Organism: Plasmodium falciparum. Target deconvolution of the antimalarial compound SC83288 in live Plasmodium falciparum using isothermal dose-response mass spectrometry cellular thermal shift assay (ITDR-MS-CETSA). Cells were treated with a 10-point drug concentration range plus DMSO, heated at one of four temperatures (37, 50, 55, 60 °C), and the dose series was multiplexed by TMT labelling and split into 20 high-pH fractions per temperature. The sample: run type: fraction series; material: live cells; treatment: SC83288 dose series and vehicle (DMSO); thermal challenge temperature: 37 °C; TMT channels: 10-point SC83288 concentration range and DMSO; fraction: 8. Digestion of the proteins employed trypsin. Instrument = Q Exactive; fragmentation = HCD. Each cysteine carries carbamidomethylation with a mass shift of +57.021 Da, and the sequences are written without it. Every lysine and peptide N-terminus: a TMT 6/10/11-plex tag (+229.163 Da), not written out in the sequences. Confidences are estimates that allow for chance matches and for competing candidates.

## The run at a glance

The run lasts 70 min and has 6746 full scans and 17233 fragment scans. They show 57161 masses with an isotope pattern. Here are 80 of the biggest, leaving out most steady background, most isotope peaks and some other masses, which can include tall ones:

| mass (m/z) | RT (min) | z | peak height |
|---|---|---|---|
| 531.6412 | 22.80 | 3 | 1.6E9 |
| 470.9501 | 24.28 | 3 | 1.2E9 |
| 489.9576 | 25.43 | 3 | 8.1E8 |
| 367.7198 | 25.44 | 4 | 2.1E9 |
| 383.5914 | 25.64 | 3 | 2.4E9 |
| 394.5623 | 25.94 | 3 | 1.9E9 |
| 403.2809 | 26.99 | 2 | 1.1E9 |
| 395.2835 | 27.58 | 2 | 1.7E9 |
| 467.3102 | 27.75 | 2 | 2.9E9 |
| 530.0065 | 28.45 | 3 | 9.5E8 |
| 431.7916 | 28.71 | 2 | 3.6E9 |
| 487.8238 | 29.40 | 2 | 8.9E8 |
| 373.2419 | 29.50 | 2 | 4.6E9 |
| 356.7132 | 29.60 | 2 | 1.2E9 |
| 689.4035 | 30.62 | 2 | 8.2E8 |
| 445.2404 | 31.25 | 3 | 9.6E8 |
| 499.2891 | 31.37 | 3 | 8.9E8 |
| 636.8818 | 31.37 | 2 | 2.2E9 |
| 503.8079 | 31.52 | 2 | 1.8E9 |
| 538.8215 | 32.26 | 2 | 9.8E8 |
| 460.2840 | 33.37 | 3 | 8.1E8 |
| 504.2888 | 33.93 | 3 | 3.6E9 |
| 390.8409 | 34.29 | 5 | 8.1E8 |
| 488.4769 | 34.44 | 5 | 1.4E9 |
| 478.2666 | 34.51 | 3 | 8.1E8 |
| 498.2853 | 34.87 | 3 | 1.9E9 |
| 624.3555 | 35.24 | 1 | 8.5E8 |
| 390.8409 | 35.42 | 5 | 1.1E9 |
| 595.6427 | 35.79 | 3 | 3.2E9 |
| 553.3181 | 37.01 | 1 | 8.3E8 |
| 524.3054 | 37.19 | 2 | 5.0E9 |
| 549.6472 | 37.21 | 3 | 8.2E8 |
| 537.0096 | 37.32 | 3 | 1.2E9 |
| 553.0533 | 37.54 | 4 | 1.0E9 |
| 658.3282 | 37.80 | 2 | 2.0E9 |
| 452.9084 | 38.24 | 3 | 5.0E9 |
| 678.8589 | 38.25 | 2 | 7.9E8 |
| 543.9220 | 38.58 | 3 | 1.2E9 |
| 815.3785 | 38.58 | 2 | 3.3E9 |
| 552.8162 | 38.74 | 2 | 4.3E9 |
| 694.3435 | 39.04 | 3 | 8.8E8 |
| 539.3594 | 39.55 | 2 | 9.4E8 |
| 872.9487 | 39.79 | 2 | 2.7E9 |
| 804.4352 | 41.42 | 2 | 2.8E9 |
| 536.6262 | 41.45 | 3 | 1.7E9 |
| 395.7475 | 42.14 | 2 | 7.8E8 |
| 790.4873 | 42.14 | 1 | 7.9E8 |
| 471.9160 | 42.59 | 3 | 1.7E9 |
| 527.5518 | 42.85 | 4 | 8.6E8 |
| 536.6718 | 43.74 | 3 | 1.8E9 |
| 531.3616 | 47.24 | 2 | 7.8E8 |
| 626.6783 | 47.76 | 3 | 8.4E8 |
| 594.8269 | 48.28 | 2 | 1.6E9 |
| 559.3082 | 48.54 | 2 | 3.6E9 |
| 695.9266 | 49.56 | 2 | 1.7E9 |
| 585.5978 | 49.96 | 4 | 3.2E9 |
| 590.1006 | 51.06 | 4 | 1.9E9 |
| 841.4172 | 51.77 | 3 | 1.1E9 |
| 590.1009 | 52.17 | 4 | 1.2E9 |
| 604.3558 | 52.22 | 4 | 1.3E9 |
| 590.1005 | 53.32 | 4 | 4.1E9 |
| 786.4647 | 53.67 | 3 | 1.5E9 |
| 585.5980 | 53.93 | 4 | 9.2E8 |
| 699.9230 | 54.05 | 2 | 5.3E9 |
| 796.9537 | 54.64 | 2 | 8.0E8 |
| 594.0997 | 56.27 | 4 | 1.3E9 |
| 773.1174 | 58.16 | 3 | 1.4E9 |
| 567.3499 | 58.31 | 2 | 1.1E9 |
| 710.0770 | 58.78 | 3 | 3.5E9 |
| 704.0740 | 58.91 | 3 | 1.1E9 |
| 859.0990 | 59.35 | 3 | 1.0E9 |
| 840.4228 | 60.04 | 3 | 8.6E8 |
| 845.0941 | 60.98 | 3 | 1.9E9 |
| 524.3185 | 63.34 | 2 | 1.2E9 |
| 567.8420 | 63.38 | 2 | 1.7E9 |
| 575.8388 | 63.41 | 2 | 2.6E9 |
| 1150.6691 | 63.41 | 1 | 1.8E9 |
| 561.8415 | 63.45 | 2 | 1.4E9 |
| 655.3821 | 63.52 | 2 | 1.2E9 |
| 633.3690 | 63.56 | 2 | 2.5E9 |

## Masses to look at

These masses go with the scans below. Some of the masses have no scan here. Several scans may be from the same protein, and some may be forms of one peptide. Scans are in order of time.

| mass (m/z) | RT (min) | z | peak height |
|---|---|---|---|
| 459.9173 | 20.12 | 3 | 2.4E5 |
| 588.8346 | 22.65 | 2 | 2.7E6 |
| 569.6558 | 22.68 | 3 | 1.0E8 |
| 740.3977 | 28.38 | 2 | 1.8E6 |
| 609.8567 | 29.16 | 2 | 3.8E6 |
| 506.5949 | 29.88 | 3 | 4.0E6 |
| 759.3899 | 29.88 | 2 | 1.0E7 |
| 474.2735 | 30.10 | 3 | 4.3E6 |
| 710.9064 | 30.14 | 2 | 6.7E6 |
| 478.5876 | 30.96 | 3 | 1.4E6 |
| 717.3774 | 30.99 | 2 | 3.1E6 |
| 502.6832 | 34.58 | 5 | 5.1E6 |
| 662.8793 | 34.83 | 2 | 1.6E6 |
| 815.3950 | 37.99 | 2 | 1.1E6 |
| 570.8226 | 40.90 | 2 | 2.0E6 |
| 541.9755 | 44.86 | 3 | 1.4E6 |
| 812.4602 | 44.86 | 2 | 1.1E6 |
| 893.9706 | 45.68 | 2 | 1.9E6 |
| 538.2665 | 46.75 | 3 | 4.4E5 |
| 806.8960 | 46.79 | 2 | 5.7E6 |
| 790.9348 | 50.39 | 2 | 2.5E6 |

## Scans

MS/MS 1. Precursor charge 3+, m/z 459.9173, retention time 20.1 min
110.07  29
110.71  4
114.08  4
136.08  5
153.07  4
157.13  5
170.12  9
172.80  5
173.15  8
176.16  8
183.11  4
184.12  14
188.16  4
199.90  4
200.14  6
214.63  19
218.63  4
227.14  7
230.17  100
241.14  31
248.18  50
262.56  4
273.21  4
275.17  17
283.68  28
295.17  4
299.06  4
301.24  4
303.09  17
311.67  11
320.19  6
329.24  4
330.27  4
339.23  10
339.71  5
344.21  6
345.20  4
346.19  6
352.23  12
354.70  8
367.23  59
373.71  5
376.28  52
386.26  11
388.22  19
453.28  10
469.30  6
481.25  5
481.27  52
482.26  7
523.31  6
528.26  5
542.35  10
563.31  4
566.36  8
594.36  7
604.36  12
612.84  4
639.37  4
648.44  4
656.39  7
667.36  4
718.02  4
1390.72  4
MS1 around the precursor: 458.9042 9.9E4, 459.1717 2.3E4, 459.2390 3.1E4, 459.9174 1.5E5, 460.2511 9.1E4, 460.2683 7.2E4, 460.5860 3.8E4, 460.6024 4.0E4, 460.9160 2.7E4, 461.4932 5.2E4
Annotation: 110.07 -> imm H | 184.12 -> b1 2+ | 230.17 -> cleaved tag | 241.14 -> b2 2+ | 339.23 -> a1 | 346.19 -> b4-NH3 2+ | 354.70 -> b4 2+ | 367.23 -> b1 | 376.28 -> y1 | 453.28 -> a2 | 481.27 -> b2 | 523.31 -> y2 | 566.36 -> a3 | 594.36 -> b3
Proposed peptide: HNINM(ox)M(ox)K
Posterior probability: 0.65
Close rivals: other (prob. 0.35)
From: Uncharacterized protein (PF3D7_1369400, C0H5L6), if the peptide is right

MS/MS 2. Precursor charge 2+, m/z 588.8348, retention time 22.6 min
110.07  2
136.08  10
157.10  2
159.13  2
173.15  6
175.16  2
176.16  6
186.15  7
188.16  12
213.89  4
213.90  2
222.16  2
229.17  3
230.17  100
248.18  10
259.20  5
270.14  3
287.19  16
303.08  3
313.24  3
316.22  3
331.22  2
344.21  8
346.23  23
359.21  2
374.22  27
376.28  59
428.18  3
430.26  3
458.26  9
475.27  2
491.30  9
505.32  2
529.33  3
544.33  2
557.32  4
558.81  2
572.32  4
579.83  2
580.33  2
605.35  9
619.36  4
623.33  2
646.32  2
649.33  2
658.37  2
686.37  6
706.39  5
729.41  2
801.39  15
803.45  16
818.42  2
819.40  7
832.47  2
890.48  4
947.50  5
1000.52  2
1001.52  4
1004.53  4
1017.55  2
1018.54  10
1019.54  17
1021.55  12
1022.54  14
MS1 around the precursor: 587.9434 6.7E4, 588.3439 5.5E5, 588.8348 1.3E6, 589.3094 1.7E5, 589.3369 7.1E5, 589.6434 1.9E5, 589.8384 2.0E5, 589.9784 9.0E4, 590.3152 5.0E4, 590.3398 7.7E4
Annotation: 230.17 -> cleaved tag | 259.20 -> a1 | 287.19 -> b1 | 346.23 -> a2 | 374.22 -> b2 | 376.28 -> y1 | 428.18 -> internal PTND | 491.30 -> y2 | 544.33 -> a4 | 572.32 -> b4 | 579.83 -> p-H2O 2+ | 580.33 -> p-H2O 2+ isotope | 605.35 -> y3 | 658.37 -> a5 | 686.37 -> b5 | 706.39 -> y4 | 801.39 -> b6 | 803.45 -> y5 | 890.48 -> y6
Proposed peptide: GSPTNDK
Posterior probability: 0.90
Close rivals: -
From: WD repeat-containing protein, putative (PF3D7_1228800, Q8I5D0)

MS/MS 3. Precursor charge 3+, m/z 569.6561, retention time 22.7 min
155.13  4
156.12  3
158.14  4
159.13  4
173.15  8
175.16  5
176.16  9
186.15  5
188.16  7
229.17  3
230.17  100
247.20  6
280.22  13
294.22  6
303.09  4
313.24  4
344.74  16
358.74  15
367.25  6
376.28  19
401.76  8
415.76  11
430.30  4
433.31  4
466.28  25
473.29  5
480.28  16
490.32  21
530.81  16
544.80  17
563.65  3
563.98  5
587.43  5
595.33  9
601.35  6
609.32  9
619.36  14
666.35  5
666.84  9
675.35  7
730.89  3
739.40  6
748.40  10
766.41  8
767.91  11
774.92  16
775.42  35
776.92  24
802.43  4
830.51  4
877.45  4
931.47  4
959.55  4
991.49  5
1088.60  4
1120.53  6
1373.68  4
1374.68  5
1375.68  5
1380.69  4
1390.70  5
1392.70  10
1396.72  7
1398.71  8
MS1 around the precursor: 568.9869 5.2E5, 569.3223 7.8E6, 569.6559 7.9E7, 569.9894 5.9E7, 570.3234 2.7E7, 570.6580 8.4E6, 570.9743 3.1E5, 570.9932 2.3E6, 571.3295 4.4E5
Annotation: 230.17 -> cleaved tag | 294.22 -> b1 2+ | 358.74 -> b2 2+ | 376.28 -> y1 | 473.29 -> y2-NH3 | 480.28 -> b4 2+ | 490.32 -> y2 | 544.80 -> b5 2+ | 563.65 -> p-H2O 3+ | 563.98 -> p-NH3 3+ | 587.43 -> b1 | 601.35 -> y3-H2O | 609.32 -> b6 2+ | 619.36 -> y3 | 666.35 -> b7 2+ | 748.40 -> y4 | 959.55 -> b4 | 991.49 -> y6 | 1088.60 -> b5 | 1120.53 -> y7
Proposed peptide: KEDQEENK
Posterior probability: 0.40
Close rivals: EKDQEENK (prob. 0.35); other (prob. 0.25)
The peaks leave doubt about the order of one residue pair.

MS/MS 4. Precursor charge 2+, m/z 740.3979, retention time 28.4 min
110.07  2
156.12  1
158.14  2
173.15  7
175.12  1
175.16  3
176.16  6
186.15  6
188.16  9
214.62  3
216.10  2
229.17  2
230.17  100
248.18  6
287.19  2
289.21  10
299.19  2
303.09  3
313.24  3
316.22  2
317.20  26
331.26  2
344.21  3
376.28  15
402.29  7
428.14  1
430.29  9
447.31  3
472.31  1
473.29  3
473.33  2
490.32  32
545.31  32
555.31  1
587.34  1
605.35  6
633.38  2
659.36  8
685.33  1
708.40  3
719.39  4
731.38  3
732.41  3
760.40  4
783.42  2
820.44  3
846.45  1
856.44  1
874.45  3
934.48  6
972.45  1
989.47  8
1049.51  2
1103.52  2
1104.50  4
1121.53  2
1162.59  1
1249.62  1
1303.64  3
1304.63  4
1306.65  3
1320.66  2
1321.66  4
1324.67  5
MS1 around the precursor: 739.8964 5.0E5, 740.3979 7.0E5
Annotation: 216.10 -> internal NT | 230.17 -> cleaved tag | 289.21 -> a1 | 317.20 -> b1 | 376.28 -> y1 | 402.29 -> a2 | 430.29 -> b2 | 472.31 -> y2-H2O | 473.29 -> y2-NH3 | 490.32 -> y2 | 545.31 -> b3 | 587.34 -> y3-H2O | 605.35 -> y3 | 659.36 -> b4 | 719.39 -> y4 | 731.38 -> p-NH3 2+ | 732.41 -> a5 | 760.40 -> b5 | 820.44 -> y5 | 846.45 -> a6 | 856.44 -> b6-H2O | 874.45 -> b6 | 934.48 -> y6 | 972.45 -> b7-NH3 | 989.47 -> b7 | 1049.51 -> y7 | 1103.52 -> b8 | 1162.59 -> y8
Proposed peptide: SLDNTNDNK selected as M+1
Posterior probability: 0.99
Close rivals: -
From: WD repeat-containing protein, putative (PF3D7_1228800, Q8I5D0)

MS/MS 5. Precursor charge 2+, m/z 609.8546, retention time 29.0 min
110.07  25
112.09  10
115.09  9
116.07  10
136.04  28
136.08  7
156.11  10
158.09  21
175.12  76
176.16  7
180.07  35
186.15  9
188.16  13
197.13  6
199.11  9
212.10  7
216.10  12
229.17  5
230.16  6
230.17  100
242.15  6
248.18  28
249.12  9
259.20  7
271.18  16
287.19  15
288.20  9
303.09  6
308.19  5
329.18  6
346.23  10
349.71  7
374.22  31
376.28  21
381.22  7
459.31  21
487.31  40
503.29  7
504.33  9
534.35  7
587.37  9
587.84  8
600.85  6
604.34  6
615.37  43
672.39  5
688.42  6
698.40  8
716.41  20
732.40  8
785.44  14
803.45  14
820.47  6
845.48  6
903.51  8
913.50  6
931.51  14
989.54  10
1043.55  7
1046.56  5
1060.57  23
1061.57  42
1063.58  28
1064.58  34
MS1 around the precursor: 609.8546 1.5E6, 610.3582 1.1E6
Annotation: 112.09 -> imm R-NH3 | 158.09 -> y1-NH3 | 175.12 -> y1 | 230.17 -> cleaved tag | 259.20 -> a1 | 271.18 -> y2-NH3 | 287.19 -> b1 | 288.20 -> y2 | 329.18 -> internal SIQ | 346.23 -> a2 | 374.22 -> b2 | 459.31 -> a3 | 487.31 -> b3 | 503.29 -> y4 | 587.37 -> a4 | 600.85 -> p-H2O 2+ | 604.34 -> y5 | 615.37 -> b4 | 688.42 -> a5 | 698.40 -> b5-H2O | 716.41 -> b5 | 732.40 -> y6 | 785.44 -> b6-H2O | 803.45 -> b6 | 845.48 -> y7 | 903.51 -> a7 | 913.50 -> b7-H2O | 931.51 -> b7
Proposed peptide: GSIQTSQLR
Posterior probability: 0.99
Close rivals: -
From: Succinate dehydrogenase [ubiquinone] flavoprotein subunit, mitochondrial (Q94651)

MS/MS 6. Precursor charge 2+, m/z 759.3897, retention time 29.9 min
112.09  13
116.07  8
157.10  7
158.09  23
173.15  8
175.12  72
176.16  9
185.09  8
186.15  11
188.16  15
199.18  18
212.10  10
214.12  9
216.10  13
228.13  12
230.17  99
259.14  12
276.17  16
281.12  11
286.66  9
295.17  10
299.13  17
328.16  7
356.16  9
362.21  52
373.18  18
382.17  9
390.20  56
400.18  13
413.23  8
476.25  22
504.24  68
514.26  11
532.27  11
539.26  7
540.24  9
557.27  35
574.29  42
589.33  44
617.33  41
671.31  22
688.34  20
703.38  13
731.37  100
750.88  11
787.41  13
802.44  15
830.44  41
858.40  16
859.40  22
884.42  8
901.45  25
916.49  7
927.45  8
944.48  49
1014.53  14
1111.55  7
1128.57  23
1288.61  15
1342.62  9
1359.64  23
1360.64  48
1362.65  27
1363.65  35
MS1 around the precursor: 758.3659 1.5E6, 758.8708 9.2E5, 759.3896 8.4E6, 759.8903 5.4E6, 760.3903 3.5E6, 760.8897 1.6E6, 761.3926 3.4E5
Annotation: 112.09 -> imm R-NH3 | 157.10 -> internal PS-CO | 158.09 -> y1-NH3 | 175.12 -> y1 | 185.09 -> internal PS | 212.10 -> internal NP | 214.12 -> internal NV | 216.10 -> internal NT | 228.13 -> internal NI | 230.17 -> cleaved tag | 259.14 -> y2-NH3 | 276.17 -> y2 | 281.12 -> internal NPS-H2O | 299.13 -> internal NPS | 328.16 -> internal NVN | 362.21 -> a1 | 373.18 -> y3-NH3 | 390.20 -> b1 | 400.18 -> internal PSNT | 476.25 -> a2 | 504.24 -> b2 | 557.27 -> y5-NH3 | 574.29 -> y5 | 589.33 -> a3 | 617.33 -> b3 | 671.31 -> y6-NH3 | 688.34 -> y6 | 703.38 -> a4 | 731.37 -> b4 | 750.88 -> p-NH3 2+ | 787.41 -> y7 | 802.44 -> a5 | 830.44 -> b5 | 884.42 -> y8-NH3 | 901.45 -> y8 | 916.49 -> a6 | 927.45 -> b6-NH3 | 944.48 -> b6 | 1014.53 -> y9 | 1111.55 -> b8-NH3 | 1128.57 -> b8
Proposed peptide: CNINVNPSNTR
Posterior probability: 0.99
Close rivals: -
From: Insulinase, putative (PF3D7_1118300, Q8III5)

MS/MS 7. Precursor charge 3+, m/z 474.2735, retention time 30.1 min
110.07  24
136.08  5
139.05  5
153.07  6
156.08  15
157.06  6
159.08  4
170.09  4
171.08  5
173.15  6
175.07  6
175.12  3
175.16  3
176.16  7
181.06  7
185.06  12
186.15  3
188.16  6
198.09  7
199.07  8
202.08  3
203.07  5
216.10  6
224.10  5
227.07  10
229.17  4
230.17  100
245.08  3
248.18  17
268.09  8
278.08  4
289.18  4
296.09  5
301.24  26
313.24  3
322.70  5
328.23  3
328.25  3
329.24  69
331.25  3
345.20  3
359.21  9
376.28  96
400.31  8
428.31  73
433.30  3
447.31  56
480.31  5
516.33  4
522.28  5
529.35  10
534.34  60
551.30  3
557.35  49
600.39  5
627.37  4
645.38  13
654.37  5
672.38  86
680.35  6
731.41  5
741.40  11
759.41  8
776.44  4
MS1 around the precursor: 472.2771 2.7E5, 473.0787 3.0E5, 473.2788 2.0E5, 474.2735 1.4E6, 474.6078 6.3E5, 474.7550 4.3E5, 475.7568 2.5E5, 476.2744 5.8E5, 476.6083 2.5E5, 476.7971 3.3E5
Annotation: 159.08 -> internal SA | 175.07 -> internal DS-CO | 185.06 -> internal DS-H2O | 198.09 -> internal SQ-H2O | 203.07 -> internal DS | 216.10 -> internal SQ | 227.07 -> internal ED-H2O | 230.17 -> cleaved tag | 245.08 -> internal ED | 301.24 -> a1 | 322.70 -> y4-H2O 2+ | 329.24 -> b1 | 376.28 -> y1 | 400.31 -> a2 | 428.31 -> b2 | 447.31 -> y2 | 516.33 -> y3-H2O | 529.35 -> a3 | 534.34 -> y3 | 557.35 -> b3 | 645.38 -> y4-NH3 | 654.37 -> b4-H2O | 672.38 -> b4 | 731.41 -> a5 | 741.40 -> b5-H2O | 759.41 -> b5
Proposed peptide: VVEDSQSAK
Posterior probability: 0.99
Close rivals: -
From: Eukaryotic translation initiation factor 3 subunit C (PF3D7_1206200, Q8I5Y3)

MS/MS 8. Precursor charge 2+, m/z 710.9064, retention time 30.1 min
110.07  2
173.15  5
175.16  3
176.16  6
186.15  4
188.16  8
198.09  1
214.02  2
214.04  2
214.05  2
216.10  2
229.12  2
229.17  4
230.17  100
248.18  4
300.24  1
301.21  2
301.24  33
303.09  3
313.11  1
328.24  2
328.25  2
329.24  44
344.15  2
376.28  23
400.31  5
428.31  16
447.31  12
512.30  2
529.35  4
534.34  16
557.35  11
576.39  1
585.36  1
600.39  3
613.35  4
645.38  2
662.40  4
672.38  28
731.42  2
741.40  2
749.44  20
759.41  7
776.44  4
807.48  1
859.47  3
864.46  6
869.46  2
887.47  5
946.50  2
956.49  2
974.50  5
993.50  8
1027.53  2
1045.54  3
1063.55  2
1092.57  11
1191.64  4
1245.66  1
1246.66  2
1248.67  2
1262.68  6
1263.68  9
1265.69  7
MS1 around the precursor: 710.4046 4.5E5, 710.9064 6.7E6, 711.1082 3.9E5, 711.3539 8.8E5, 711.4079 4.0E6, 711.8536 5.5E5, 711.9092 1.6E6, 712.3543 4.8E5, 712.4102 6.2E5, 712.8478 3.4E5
The same neutral mass as scan 7, in a different charge state and at about the same time. Shared peaks include scan 7's b1, b2, b3, b4, b5, y1, y2 and y3.
Annotation: 198.09 -> internal SQ-H2O | 216.10 -> internal SQ | 229.12 -> internal VE | 230.17 -> cleaved tag | 301.24 -> a1 | 329.24 -> b1 | 344.15 -> internal VED | 376.28 -> y1 | 400.31 -> a2 | 428.31 -> b2 | 447.31 -> y2 | 529.35 -> a3 | 534.34 -> y3 | 557.35 -> b3 | 645.38 -> y4-NH3 | 662.40 -> y4 | 672.38 -> b4 | 731.42 -> y5-H2O | 741.40 -> b5-H2O | 749.44 -> y5 | 759.41 -> b5 | 859.47 -> a6 | 864.46 -> y6 | 869.46 -> b6-H2O | 887.47 -> b6 | 946.50 -> a7 | 956.49 -> b7-H2O | 974.50 -> b7 | 993.50 -> y7 | 1027.53 -> b8-H2O | 1045.54 -> b8 | 1092.57 -> y8
Proposed peptide: VVEDSQSAK
Posterior probability: 0.99
Close rivals: -
From: Eukaryotic translation initiation factor 3 subunit C (PF3D7_1206200, Q8I5Y3)

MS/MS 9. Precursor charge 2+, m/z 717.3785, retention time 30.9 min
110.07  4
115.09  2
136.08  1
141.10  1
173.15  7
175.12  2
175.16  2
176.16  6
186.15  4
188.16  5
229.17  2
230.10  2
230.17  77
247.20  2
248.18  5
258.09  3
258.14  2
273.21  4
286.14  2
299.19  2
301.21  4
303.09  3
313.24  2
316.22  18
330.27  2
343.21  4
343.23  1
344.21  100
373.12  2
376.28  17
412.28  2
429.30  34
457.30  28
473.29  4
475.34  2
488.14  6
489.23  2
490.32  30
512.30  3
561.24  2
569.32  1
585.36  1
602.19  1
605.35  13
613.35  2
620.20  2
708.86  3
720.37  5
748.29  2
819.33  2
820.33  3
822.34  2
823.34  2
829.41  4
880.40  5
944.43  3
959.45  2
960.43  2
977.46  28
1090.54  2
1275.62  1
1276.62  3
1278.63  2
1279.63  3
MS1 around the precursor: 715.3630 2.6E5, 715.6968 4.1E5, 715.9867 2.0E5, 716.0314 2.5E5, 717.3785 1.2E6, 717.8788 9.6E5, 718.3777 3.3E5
Annotation: 230.10 -> internal PC-CO | 230.17 -> cleaved tag | 258.09 -> internal PC | 316.22 -> a1 | 344.21 -> b1 | 373.12 -> internal PCD | 376.28 -> y1 | 429.30 -> a2 | 457.30 -> b2 | 473.29 -> y2-NH3 | 488.14 -> internal PCDD | 489.23 -> y6 2+ | 490.32 -> y2 | 602.19 -> internal PCDDN | 605.35 -> y3 | 708.86 -> p-NH3 2+ | 720.37 -> y4 | 829.41 -> b5 | 880.40 -> y5 | 944.43 -> b6 | 959.45 -> y6-H2O | 960.43 -> y6-NH3 | 977.46 -> y6 | 1090.54 -> y7
Proposed peptide: NIPCDDNK
Posterior probability: 0.99
Close rivals: -
From: RING-type E3 ubiquitin transferase (PF3D7_1233600, Q8I586)

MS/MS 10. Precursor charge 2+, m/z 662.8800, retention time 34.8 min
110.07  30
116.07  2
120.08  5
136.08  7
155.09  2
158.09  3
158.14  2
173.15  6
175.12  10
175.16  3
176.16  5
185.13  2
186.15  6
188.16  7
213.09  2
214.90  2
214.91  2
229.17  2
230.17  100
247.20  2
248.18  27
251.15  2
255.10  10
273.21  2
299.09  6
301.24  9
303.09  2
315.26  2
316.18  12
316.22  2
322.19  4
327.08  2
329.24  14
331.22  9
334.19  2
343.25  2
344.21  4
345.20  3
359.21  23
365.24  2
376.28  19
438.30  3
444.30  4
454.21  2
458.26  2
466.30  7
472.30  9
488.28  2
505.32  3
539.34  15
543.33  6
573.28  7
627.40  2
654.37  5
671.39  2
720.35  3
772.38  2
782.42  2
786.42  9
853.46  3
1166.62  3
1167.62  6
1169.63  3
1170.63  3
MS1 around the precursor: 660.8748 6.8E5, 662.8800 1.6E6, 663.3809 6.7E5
Annotation: 136.08 -> imm Y | 230.17 -> cleaved tag | 331.22 -> a1 | 359.21 -> b1 | 376.28 -> y1 | 444.30 -> a2 | 472.30 -> b2 | 539.34 -> y2 | 543.33 -> b3 | 654.37 -> y3 | 671.39 -> b4 | 782.42 -> y4 | 786.42 -> b5 | 853.46 -> y5
Proposed peptide: EIAQDYK
Posterior probability: 0.99
Close rivals: -
From: Histone H3 (A0A3Q0PQB6)

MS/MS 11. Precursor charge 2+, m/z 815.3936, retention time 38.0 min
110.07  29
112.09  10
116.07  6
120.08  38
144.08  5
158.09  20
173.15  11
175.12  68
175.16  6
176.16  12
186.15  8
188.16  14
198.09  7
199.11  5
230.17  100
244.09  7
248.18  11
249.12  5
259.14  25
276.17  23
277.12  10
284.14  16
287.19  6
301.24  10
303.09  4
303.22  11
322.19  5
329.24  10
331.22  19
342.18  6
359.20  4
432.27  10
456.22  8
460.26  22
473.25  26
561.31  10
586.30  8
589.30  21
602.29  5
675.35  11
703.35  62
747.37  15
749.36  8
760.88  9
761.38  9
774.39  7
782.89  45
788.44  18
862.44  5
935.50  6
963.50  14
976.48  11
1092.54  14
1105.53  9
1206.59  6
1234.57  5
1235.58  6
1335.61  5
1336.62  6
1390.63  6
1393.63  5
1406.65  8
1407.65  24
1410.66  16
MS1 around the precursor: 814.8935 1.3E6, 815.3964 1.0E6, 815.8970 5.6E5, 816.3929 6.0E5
Annotation: 112.09 -> imm R-NH3 | 120.08 -> imm F | 158.09 -> y1-NH3 | 175.12 -> y1 | 230.17 -> cleaved tag | 259.14 -> y2-NH3 | 276.17 -> y2 | 303.22 -> a1 | 331.22 -> b1 | 359.20 -> y3-CH4SO | 432.27 -> a2 | 460.26 -> b2 | 473.25 -> y4-CH4SO | 561.31 -> a3 | 589.30 -> b3 | 602.29 -> y5-CH4SO | 675.35 -> a4 | 703.35 -> b4 | 749.36 -> y6-CH4SO | 782.89 -> p-CH4SO 2+ | 862.44 -> y7-CH4SO | 935.50 -> a6 | 963.50 -> b6 | 976.48 -> y8-CH4SO | 1092.54 -> b7 | 1105.53 -> y9-CH4SO | 1206.59 -> b8 | 1234.57 -> y10-CH4SO | 1235.58 -> y10-CH4SO isotope | 1335.61 -> b9-H2O | 1336.62 -> b9-H2O isotope
Proposed peptide: TEENIFENM(ox)TR selected as M+1
Posterior probability: 0.99
Close rivals: -
From: XTBD domain-containing protein, putative (PF3D7_1125900, Q8IIA5)

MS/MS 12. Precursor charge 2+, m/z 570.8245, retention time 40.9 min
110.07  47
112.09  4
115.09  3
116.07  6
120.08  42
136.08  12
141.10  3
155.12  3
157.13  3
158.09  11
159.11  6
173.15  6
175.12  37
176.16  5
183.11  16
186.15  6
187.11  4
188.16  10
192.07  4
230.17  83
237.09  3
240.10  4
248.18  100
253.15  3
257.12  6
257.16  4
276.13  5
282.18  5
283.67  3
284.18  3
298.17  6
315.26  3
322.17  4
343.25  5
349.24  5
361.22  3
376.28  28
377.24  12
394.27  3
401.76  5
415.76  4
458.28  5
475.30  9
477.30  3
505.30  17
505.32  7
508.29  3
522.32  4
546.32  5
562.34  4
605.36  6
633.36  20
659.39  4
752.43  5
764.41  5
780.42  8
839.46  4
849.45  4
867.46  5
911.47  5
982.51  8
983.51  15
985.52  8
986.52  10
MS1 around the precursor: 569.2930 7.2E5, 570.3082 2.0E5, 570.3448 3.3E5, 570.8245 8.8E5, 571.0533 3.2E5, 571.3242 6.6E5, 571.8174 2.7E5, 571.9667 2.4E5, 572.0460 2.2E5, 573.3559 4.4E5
Annotation: 112.09 -> imm R-NH3 | 120.08 -> imm F | 158.09 -> y1-NH3 | 175.12 -> y1 | 230.17 -> cleaved tag | 257.16 -> y2-NH3 | 349.24 -> a1 | 361.22 -> y3 | 377.24 -> b1 | 477.30 -> a2 | 505.30 -> b2 | 508.29 -> y4 | 605.36 -> a3 | 633.36 -> b3 | 752.43 -> a4 | 764.41 -> y6 | 780.42 -> b4 | 839.46 -> a5 | 849.45 -> b5-H2O | 867.46 -> b5
Proposed peptide: FQQFSVR
Posterior probability: 0.99
Close rivals: -
From: Uncharacterized protein (PF3D7_0412200, Q9U0G8)

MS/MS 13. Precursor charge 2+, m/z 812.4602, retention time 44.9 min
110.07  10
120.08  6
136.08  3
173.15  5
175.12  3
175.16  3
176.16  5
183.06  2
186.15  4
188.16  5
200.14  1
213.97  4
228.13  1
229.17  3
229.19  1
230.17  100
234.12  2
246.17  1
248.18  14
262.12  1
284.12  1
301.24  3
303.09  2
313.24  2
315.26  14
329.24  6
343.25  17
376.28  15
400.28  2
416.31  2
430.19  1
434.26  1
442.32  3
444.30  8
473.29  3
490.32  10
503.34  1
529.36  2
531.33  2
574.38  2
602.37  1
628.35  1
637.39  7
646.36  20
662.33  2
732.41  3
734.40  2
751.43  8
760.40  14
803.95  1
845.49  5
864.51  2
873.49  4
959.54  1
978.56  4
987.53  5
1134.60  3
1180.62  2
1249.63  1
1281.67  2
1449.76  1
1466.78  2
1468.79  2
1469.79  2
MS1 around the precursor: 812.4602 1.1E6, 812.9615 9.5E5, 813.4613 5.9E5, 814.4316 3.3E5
Annotation: 120.08 -> imm F | 200.14 -> internal NI-CO | 228.13 -> internal NI | 230.17 -> cleaved tag | 234.12 -> internal NF-CO | 262.12 -> internal NF | 315.26 -> a1 | 343.25 -> b1 | 376.28 -> y1 | 416.31 -> a2 | 430.19 -> internal SDNI | 444.30 -> b2 | 473.29 -> y2-NH3 | 490.32 -> y2 | 503.34 -> a3 | 531.33 -> b3 | 628.35 -> b4-H2O | 637.39 -> y3 | 646.36 -> b4 | 732.41 -> a5 | 734.40 -> y4-NH3 | 751.43 -> y4 | 760.40 -> b5 | 803.95 -> p-NH3 2+ | 845.49 -> a6 | 864.51 -> y5 | 873.49 -> b6 | 959.54 -> a7 | 978.56 -> y6 | 987.53 -> b7 | 1134.60 -> b8 | 1180.62 -> y8 | 1281.67 -> y9
Proposed peptide: LTSDNINFNK
Posterior probability: 0.99
Close rivals: -
From: RING-type E3 ubiquitin transferase (PF3D7_1233600, Q8I586)

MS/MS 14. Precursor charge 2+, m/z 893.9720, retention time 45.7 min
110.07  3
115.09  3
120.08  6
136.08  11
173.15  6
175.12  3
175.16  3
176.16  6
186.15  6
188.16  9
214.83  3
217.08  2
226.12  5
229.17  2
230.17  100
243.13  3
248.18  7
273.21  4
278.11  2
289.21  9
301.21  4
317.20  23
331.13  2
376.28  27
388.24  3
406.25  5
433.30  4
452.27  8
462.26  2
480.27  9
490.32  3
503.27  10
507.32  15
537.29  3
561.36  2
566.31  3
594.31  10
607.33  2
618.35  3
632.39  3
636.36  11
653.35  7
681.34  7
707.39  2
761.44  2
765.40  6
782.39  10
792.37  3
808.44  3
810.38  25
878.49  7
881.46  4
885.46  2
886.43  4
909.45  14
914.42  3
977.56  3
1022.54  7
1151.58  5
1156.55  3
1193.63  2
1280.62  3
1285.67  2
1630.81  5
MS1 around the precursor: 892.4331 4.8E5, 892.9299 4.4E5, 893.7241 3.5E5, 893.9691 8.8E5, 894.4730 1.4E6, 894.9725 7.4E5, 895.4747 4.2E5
Annotation: 136.08 -> imm Y | 217.08 -> internal SE | 230.17 -> cleaved tag | 243.13 -> internal LE | 278.11 -> internal YN | 289.21 -> a1 | 317.20 -> b1 | 331.13 -> internal NSE | 376.28 -> y1 | 452.27 -> a2 | 462.26 -> b2-H2O | 480.27 -> b2 | 507.32 -> y2 | 566.31 -> a3 | 594.31 -> b3 | 618.35 -> y3-H2O | 636.36 -> y3 | 653.35 -> a4 | 681.34 -> b4 | 765.40 -> y4 | 782.39 -> a5 | 792.37 -> b5-H2O | 810.38 -> b5 | 878.49 -> y5 | 881.46 -> a6 | 885.46 -> p-NH3 2+ | 909.45 -> b6 | 977.56 -> y6 | 1022.54 -> b7 | 1151.58 -> b8 | 1193.63 -> y8 | 1280.62 -> b9
Proposed peptide: SYNSEVLEEMK
Posterior probability: 0.99
Close rivals: -
From: XTBD domain-containing protein, putative (PF3D7_1125900, Q8IIA5)

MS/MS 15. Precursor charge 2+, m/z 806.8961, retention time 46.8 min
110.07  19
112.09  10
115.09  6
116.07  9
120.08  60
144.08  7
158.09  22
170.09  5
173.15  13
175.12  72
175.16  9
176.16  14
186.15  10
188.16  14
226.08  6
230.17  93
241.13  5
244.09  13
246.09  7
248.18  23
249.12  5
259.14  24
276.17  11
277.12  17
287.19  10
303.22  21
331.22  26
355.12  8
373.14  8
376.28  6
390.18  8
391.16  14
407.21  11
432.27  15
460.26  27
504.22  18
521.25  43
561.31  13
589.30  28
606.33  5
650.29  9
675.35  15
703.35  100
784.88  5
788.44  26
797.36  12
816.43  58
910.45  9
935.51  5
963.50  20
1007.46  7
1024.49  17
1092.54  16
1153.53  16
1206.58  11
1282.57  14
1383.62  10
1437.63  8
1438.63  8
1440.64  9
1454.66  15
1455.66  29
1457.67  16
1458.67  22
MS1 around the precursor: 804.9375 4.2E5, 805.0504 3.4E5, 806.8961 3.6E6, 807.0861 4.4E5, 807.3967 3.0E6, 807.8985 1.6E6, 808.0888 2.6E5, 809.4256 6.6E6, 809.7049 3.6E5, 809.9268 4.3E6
Annotation: 112.09 -> imm R-NH3 | 120.08 -> imm F | 158.09 -> y1-NH3 | 175.12 -> y1 | 226.08 -> internal EN-H2O | 230.17 -> cleaved tag | 244.09 -> internal EN | 246.09 -> internal NM | 249.12 -> internal FE-CO | 259.14 -> y2-NH3 | 276.17 -> y2 | 277.12 -> internal FE | 303.22 -> a1 | 331.22 -> b1 | 355.12 -> internal EEN-H2O | 373.14 -> internal EEN | 390.18 -> y3-NH3 | 391.16 -> internal FEN | 407.21 -> y3 | 432.27 -> a2 | 460.26 -> b2 | 504.22 -> y4-NH3 | 521.25 -> y4 | 561.31 -> a3 | 589.30 -> b3 | 650.29 -> y5 | 675.35 -> a4 | 703.35 -> b4 | 788.44 -> a5 | 797.36 -> y6 | 816.43 -> b5 | 910.45 -> y7 | 935.51 -> a6 | 963.50 -> b6 | 1007.46 -> y8-NH3 | 1024.49 -> y8 | 1092.54 -> b7 | 1153.53 -> y9 | 1206.58 -> b8 | 1282.57 -> y10
Proposed peptide: TEENIFENMTR
Posterior probability: 0.99
Close rivals: -
From: XTBD domain-containing protein, putative (PF3D7_1125900, Q8IIA5)

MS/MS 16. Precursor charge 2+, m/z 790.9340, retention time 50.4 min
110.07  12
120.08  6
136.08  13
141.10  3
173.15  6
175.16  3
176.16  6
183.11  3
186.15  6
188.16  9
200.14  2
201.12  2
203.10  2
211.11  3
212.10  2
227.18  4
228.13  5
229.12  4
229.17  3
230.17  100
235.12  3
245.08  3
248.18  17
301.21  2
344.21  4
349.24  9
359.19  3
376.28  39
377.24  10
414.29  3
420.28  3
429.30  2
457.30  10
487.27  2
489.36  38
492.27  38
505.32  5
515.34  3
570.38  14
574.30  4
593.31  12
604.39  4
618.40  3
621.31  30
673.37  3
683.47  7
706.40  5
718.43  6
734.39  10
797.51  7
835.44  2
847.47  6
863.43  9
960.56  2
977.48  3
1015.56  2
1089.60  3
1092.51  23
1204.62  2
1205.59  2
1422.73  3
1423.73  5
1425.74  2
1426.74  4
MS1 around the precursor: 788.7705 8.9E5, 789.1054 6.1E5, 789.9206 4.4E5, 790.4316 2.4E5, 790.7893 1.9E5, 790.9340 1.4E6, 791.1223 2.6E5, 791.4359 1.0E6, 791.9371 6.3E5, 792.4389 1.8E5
Annotation: 120.08 -> imm F | 201.12 -> internal DI-CO | 229.12 -> internal DI | 230.17 -> cleaved tag | 245.08 -> internal DE | 349.24 -> a1 | 376.28 -> y1 | 377.24 -> b1 | 489.36 -> y2 | 492.27 -> b2 | 593.31 -> a3 | 604.39 -> y3 | 621.31 -> b3 | 706.40 -> a4 | 718.43 -> y4 | 734.39 -> b4 | 835.44 -> a5 | 847.47 -> y5 | 863.43 -> b5 | 960.56 -> y6 | 977.48 -> b6 | 1089.60 -> y7 | 1092.51 -> b7 | 1204.62 -> y8 | 1205.59 -> b8
Proposed peptide: FDEIENDIK
Posterior probability: 0.99
Close rivals: -
From: Alpha/beta hydrolase, putative (PF3D7_1143000, C6S3G2)

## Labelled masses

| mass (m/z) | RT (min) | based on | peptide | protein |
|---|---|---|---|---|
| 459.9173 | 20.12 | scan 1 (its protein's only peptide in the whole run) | HNINM(ox)M(ox)K (uncertain) | Uncharacterized protein (C0H5L6), if the peptide is right (rests on one peptide) |
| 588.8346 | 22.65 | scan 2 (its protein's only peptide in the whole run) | GSPTNDK | WD repeat-containing protein, putative (Q8I5D0) (rests on one peptide) |
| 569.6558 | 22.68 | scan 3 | KEDQEENK (only a guess) | - |
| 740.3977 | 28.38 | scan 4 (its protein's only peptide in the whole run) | SLDNTNDNK selected as M+1 | WD repeat-containing protein, putative (Q8I5D0) (rests on one peptide) |
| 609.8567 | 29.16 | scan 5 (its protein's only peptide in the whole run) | GSIQTSQLR | Succinate dehydrogenase [ubiquinone] flavoprotein subunit, mitochondrial (Q94651) (rests on one peptide) |
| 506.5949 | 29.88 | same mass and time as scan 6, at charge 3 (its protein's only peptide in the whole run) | CNINVNPSNTR | Insulinase, putative (Q8III5) (rests on one peptide) |
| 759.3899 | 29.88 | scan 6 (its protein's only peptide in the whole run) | CNINVNPSNTR | Insulinase, putative (Q8III5) (rests on one peptide) |
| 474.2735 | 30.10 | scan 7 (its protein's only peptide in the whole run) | VVEDSQSAK | Eukaryotic translation initiation factor 3 subunit C (Q8I5Y3) (rests on one peptide) |
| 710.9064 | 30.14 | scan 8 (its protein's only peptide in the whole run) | VVEDSQSAK | Eukaryotic translation initiation factor 3 subunit C (Q8I5Y3) (rests on one peptide) |
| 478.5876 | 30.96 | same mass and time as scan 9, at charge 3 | NIPCDDNK | RING-type E3 ubiquitin transferase (Q8I586) |
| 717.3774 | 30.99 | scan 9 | NIPCDDNK | RING-type E3 ubiquitin transferase (Q8I586) |
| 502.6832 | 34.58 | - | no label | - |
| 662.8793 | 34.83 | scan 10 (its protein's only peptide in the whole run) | EIAQDYK | Histone H3 (A0A3Q0PQB6) (rests on one peptide) |
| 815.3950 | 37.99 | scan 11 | TEENIFENM(ox)TR selected as M+1 | XTBD domain-containing protein, putative (Q8IIA5) |
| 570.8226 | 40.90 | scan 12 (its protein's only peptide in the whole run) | FQQFSVR | Uncharacterized protein (Q9U0G8) (rests on one peptide) |
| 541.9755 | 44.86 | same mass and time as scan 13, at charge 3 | LTSDNINFNK | RING-type E3 ubiquitin transferase (Q8I586) |
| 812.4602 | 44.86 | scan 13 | LTSDNINFNK | RING-type E3 ubiquitin transferase (Q8I586) |
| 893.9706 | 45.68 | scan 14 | SYNSEVLEEMK | XTBD domain-containing protein, putative (Q8IIA5) |
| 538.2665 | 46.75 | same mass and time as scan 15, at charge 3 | TEENIFENMTR | XTBD domain-containing protein, putative (Q8IIA5) |
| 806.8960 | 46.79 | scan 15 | TEENIFENMTR | XTBD domain-containing protein, putative (Q8IIA5) |
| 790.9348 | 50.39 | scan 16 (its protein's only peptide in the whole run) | FDEIENDIK | Alpha/beta hydrolase, putative (C6S3G2) (rests on one peptide) |

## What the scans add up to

- Scans 2 and 4: 2 peptides of WD repeat-containing protein, putative (PF3D7_1228800, Q8I5D0). These scans cover residues 1326-1332 and 1616-1624 of its 3209 residues.
- Scans 9 and 13: 2 peptides of RING-type E3 ubiquitin transferase (PF3D7_1233600, Q8I586). These scans cover residues 658-665 and 1219-1228 of its 5439 residues.
- Scans 11, 14 and 15: 2 peptides of XTBD domain-containing protein, putative (PF3D7_1125900, Q8IIA5). These scans cover residues 5-15 and 78-88 of its 93 residues.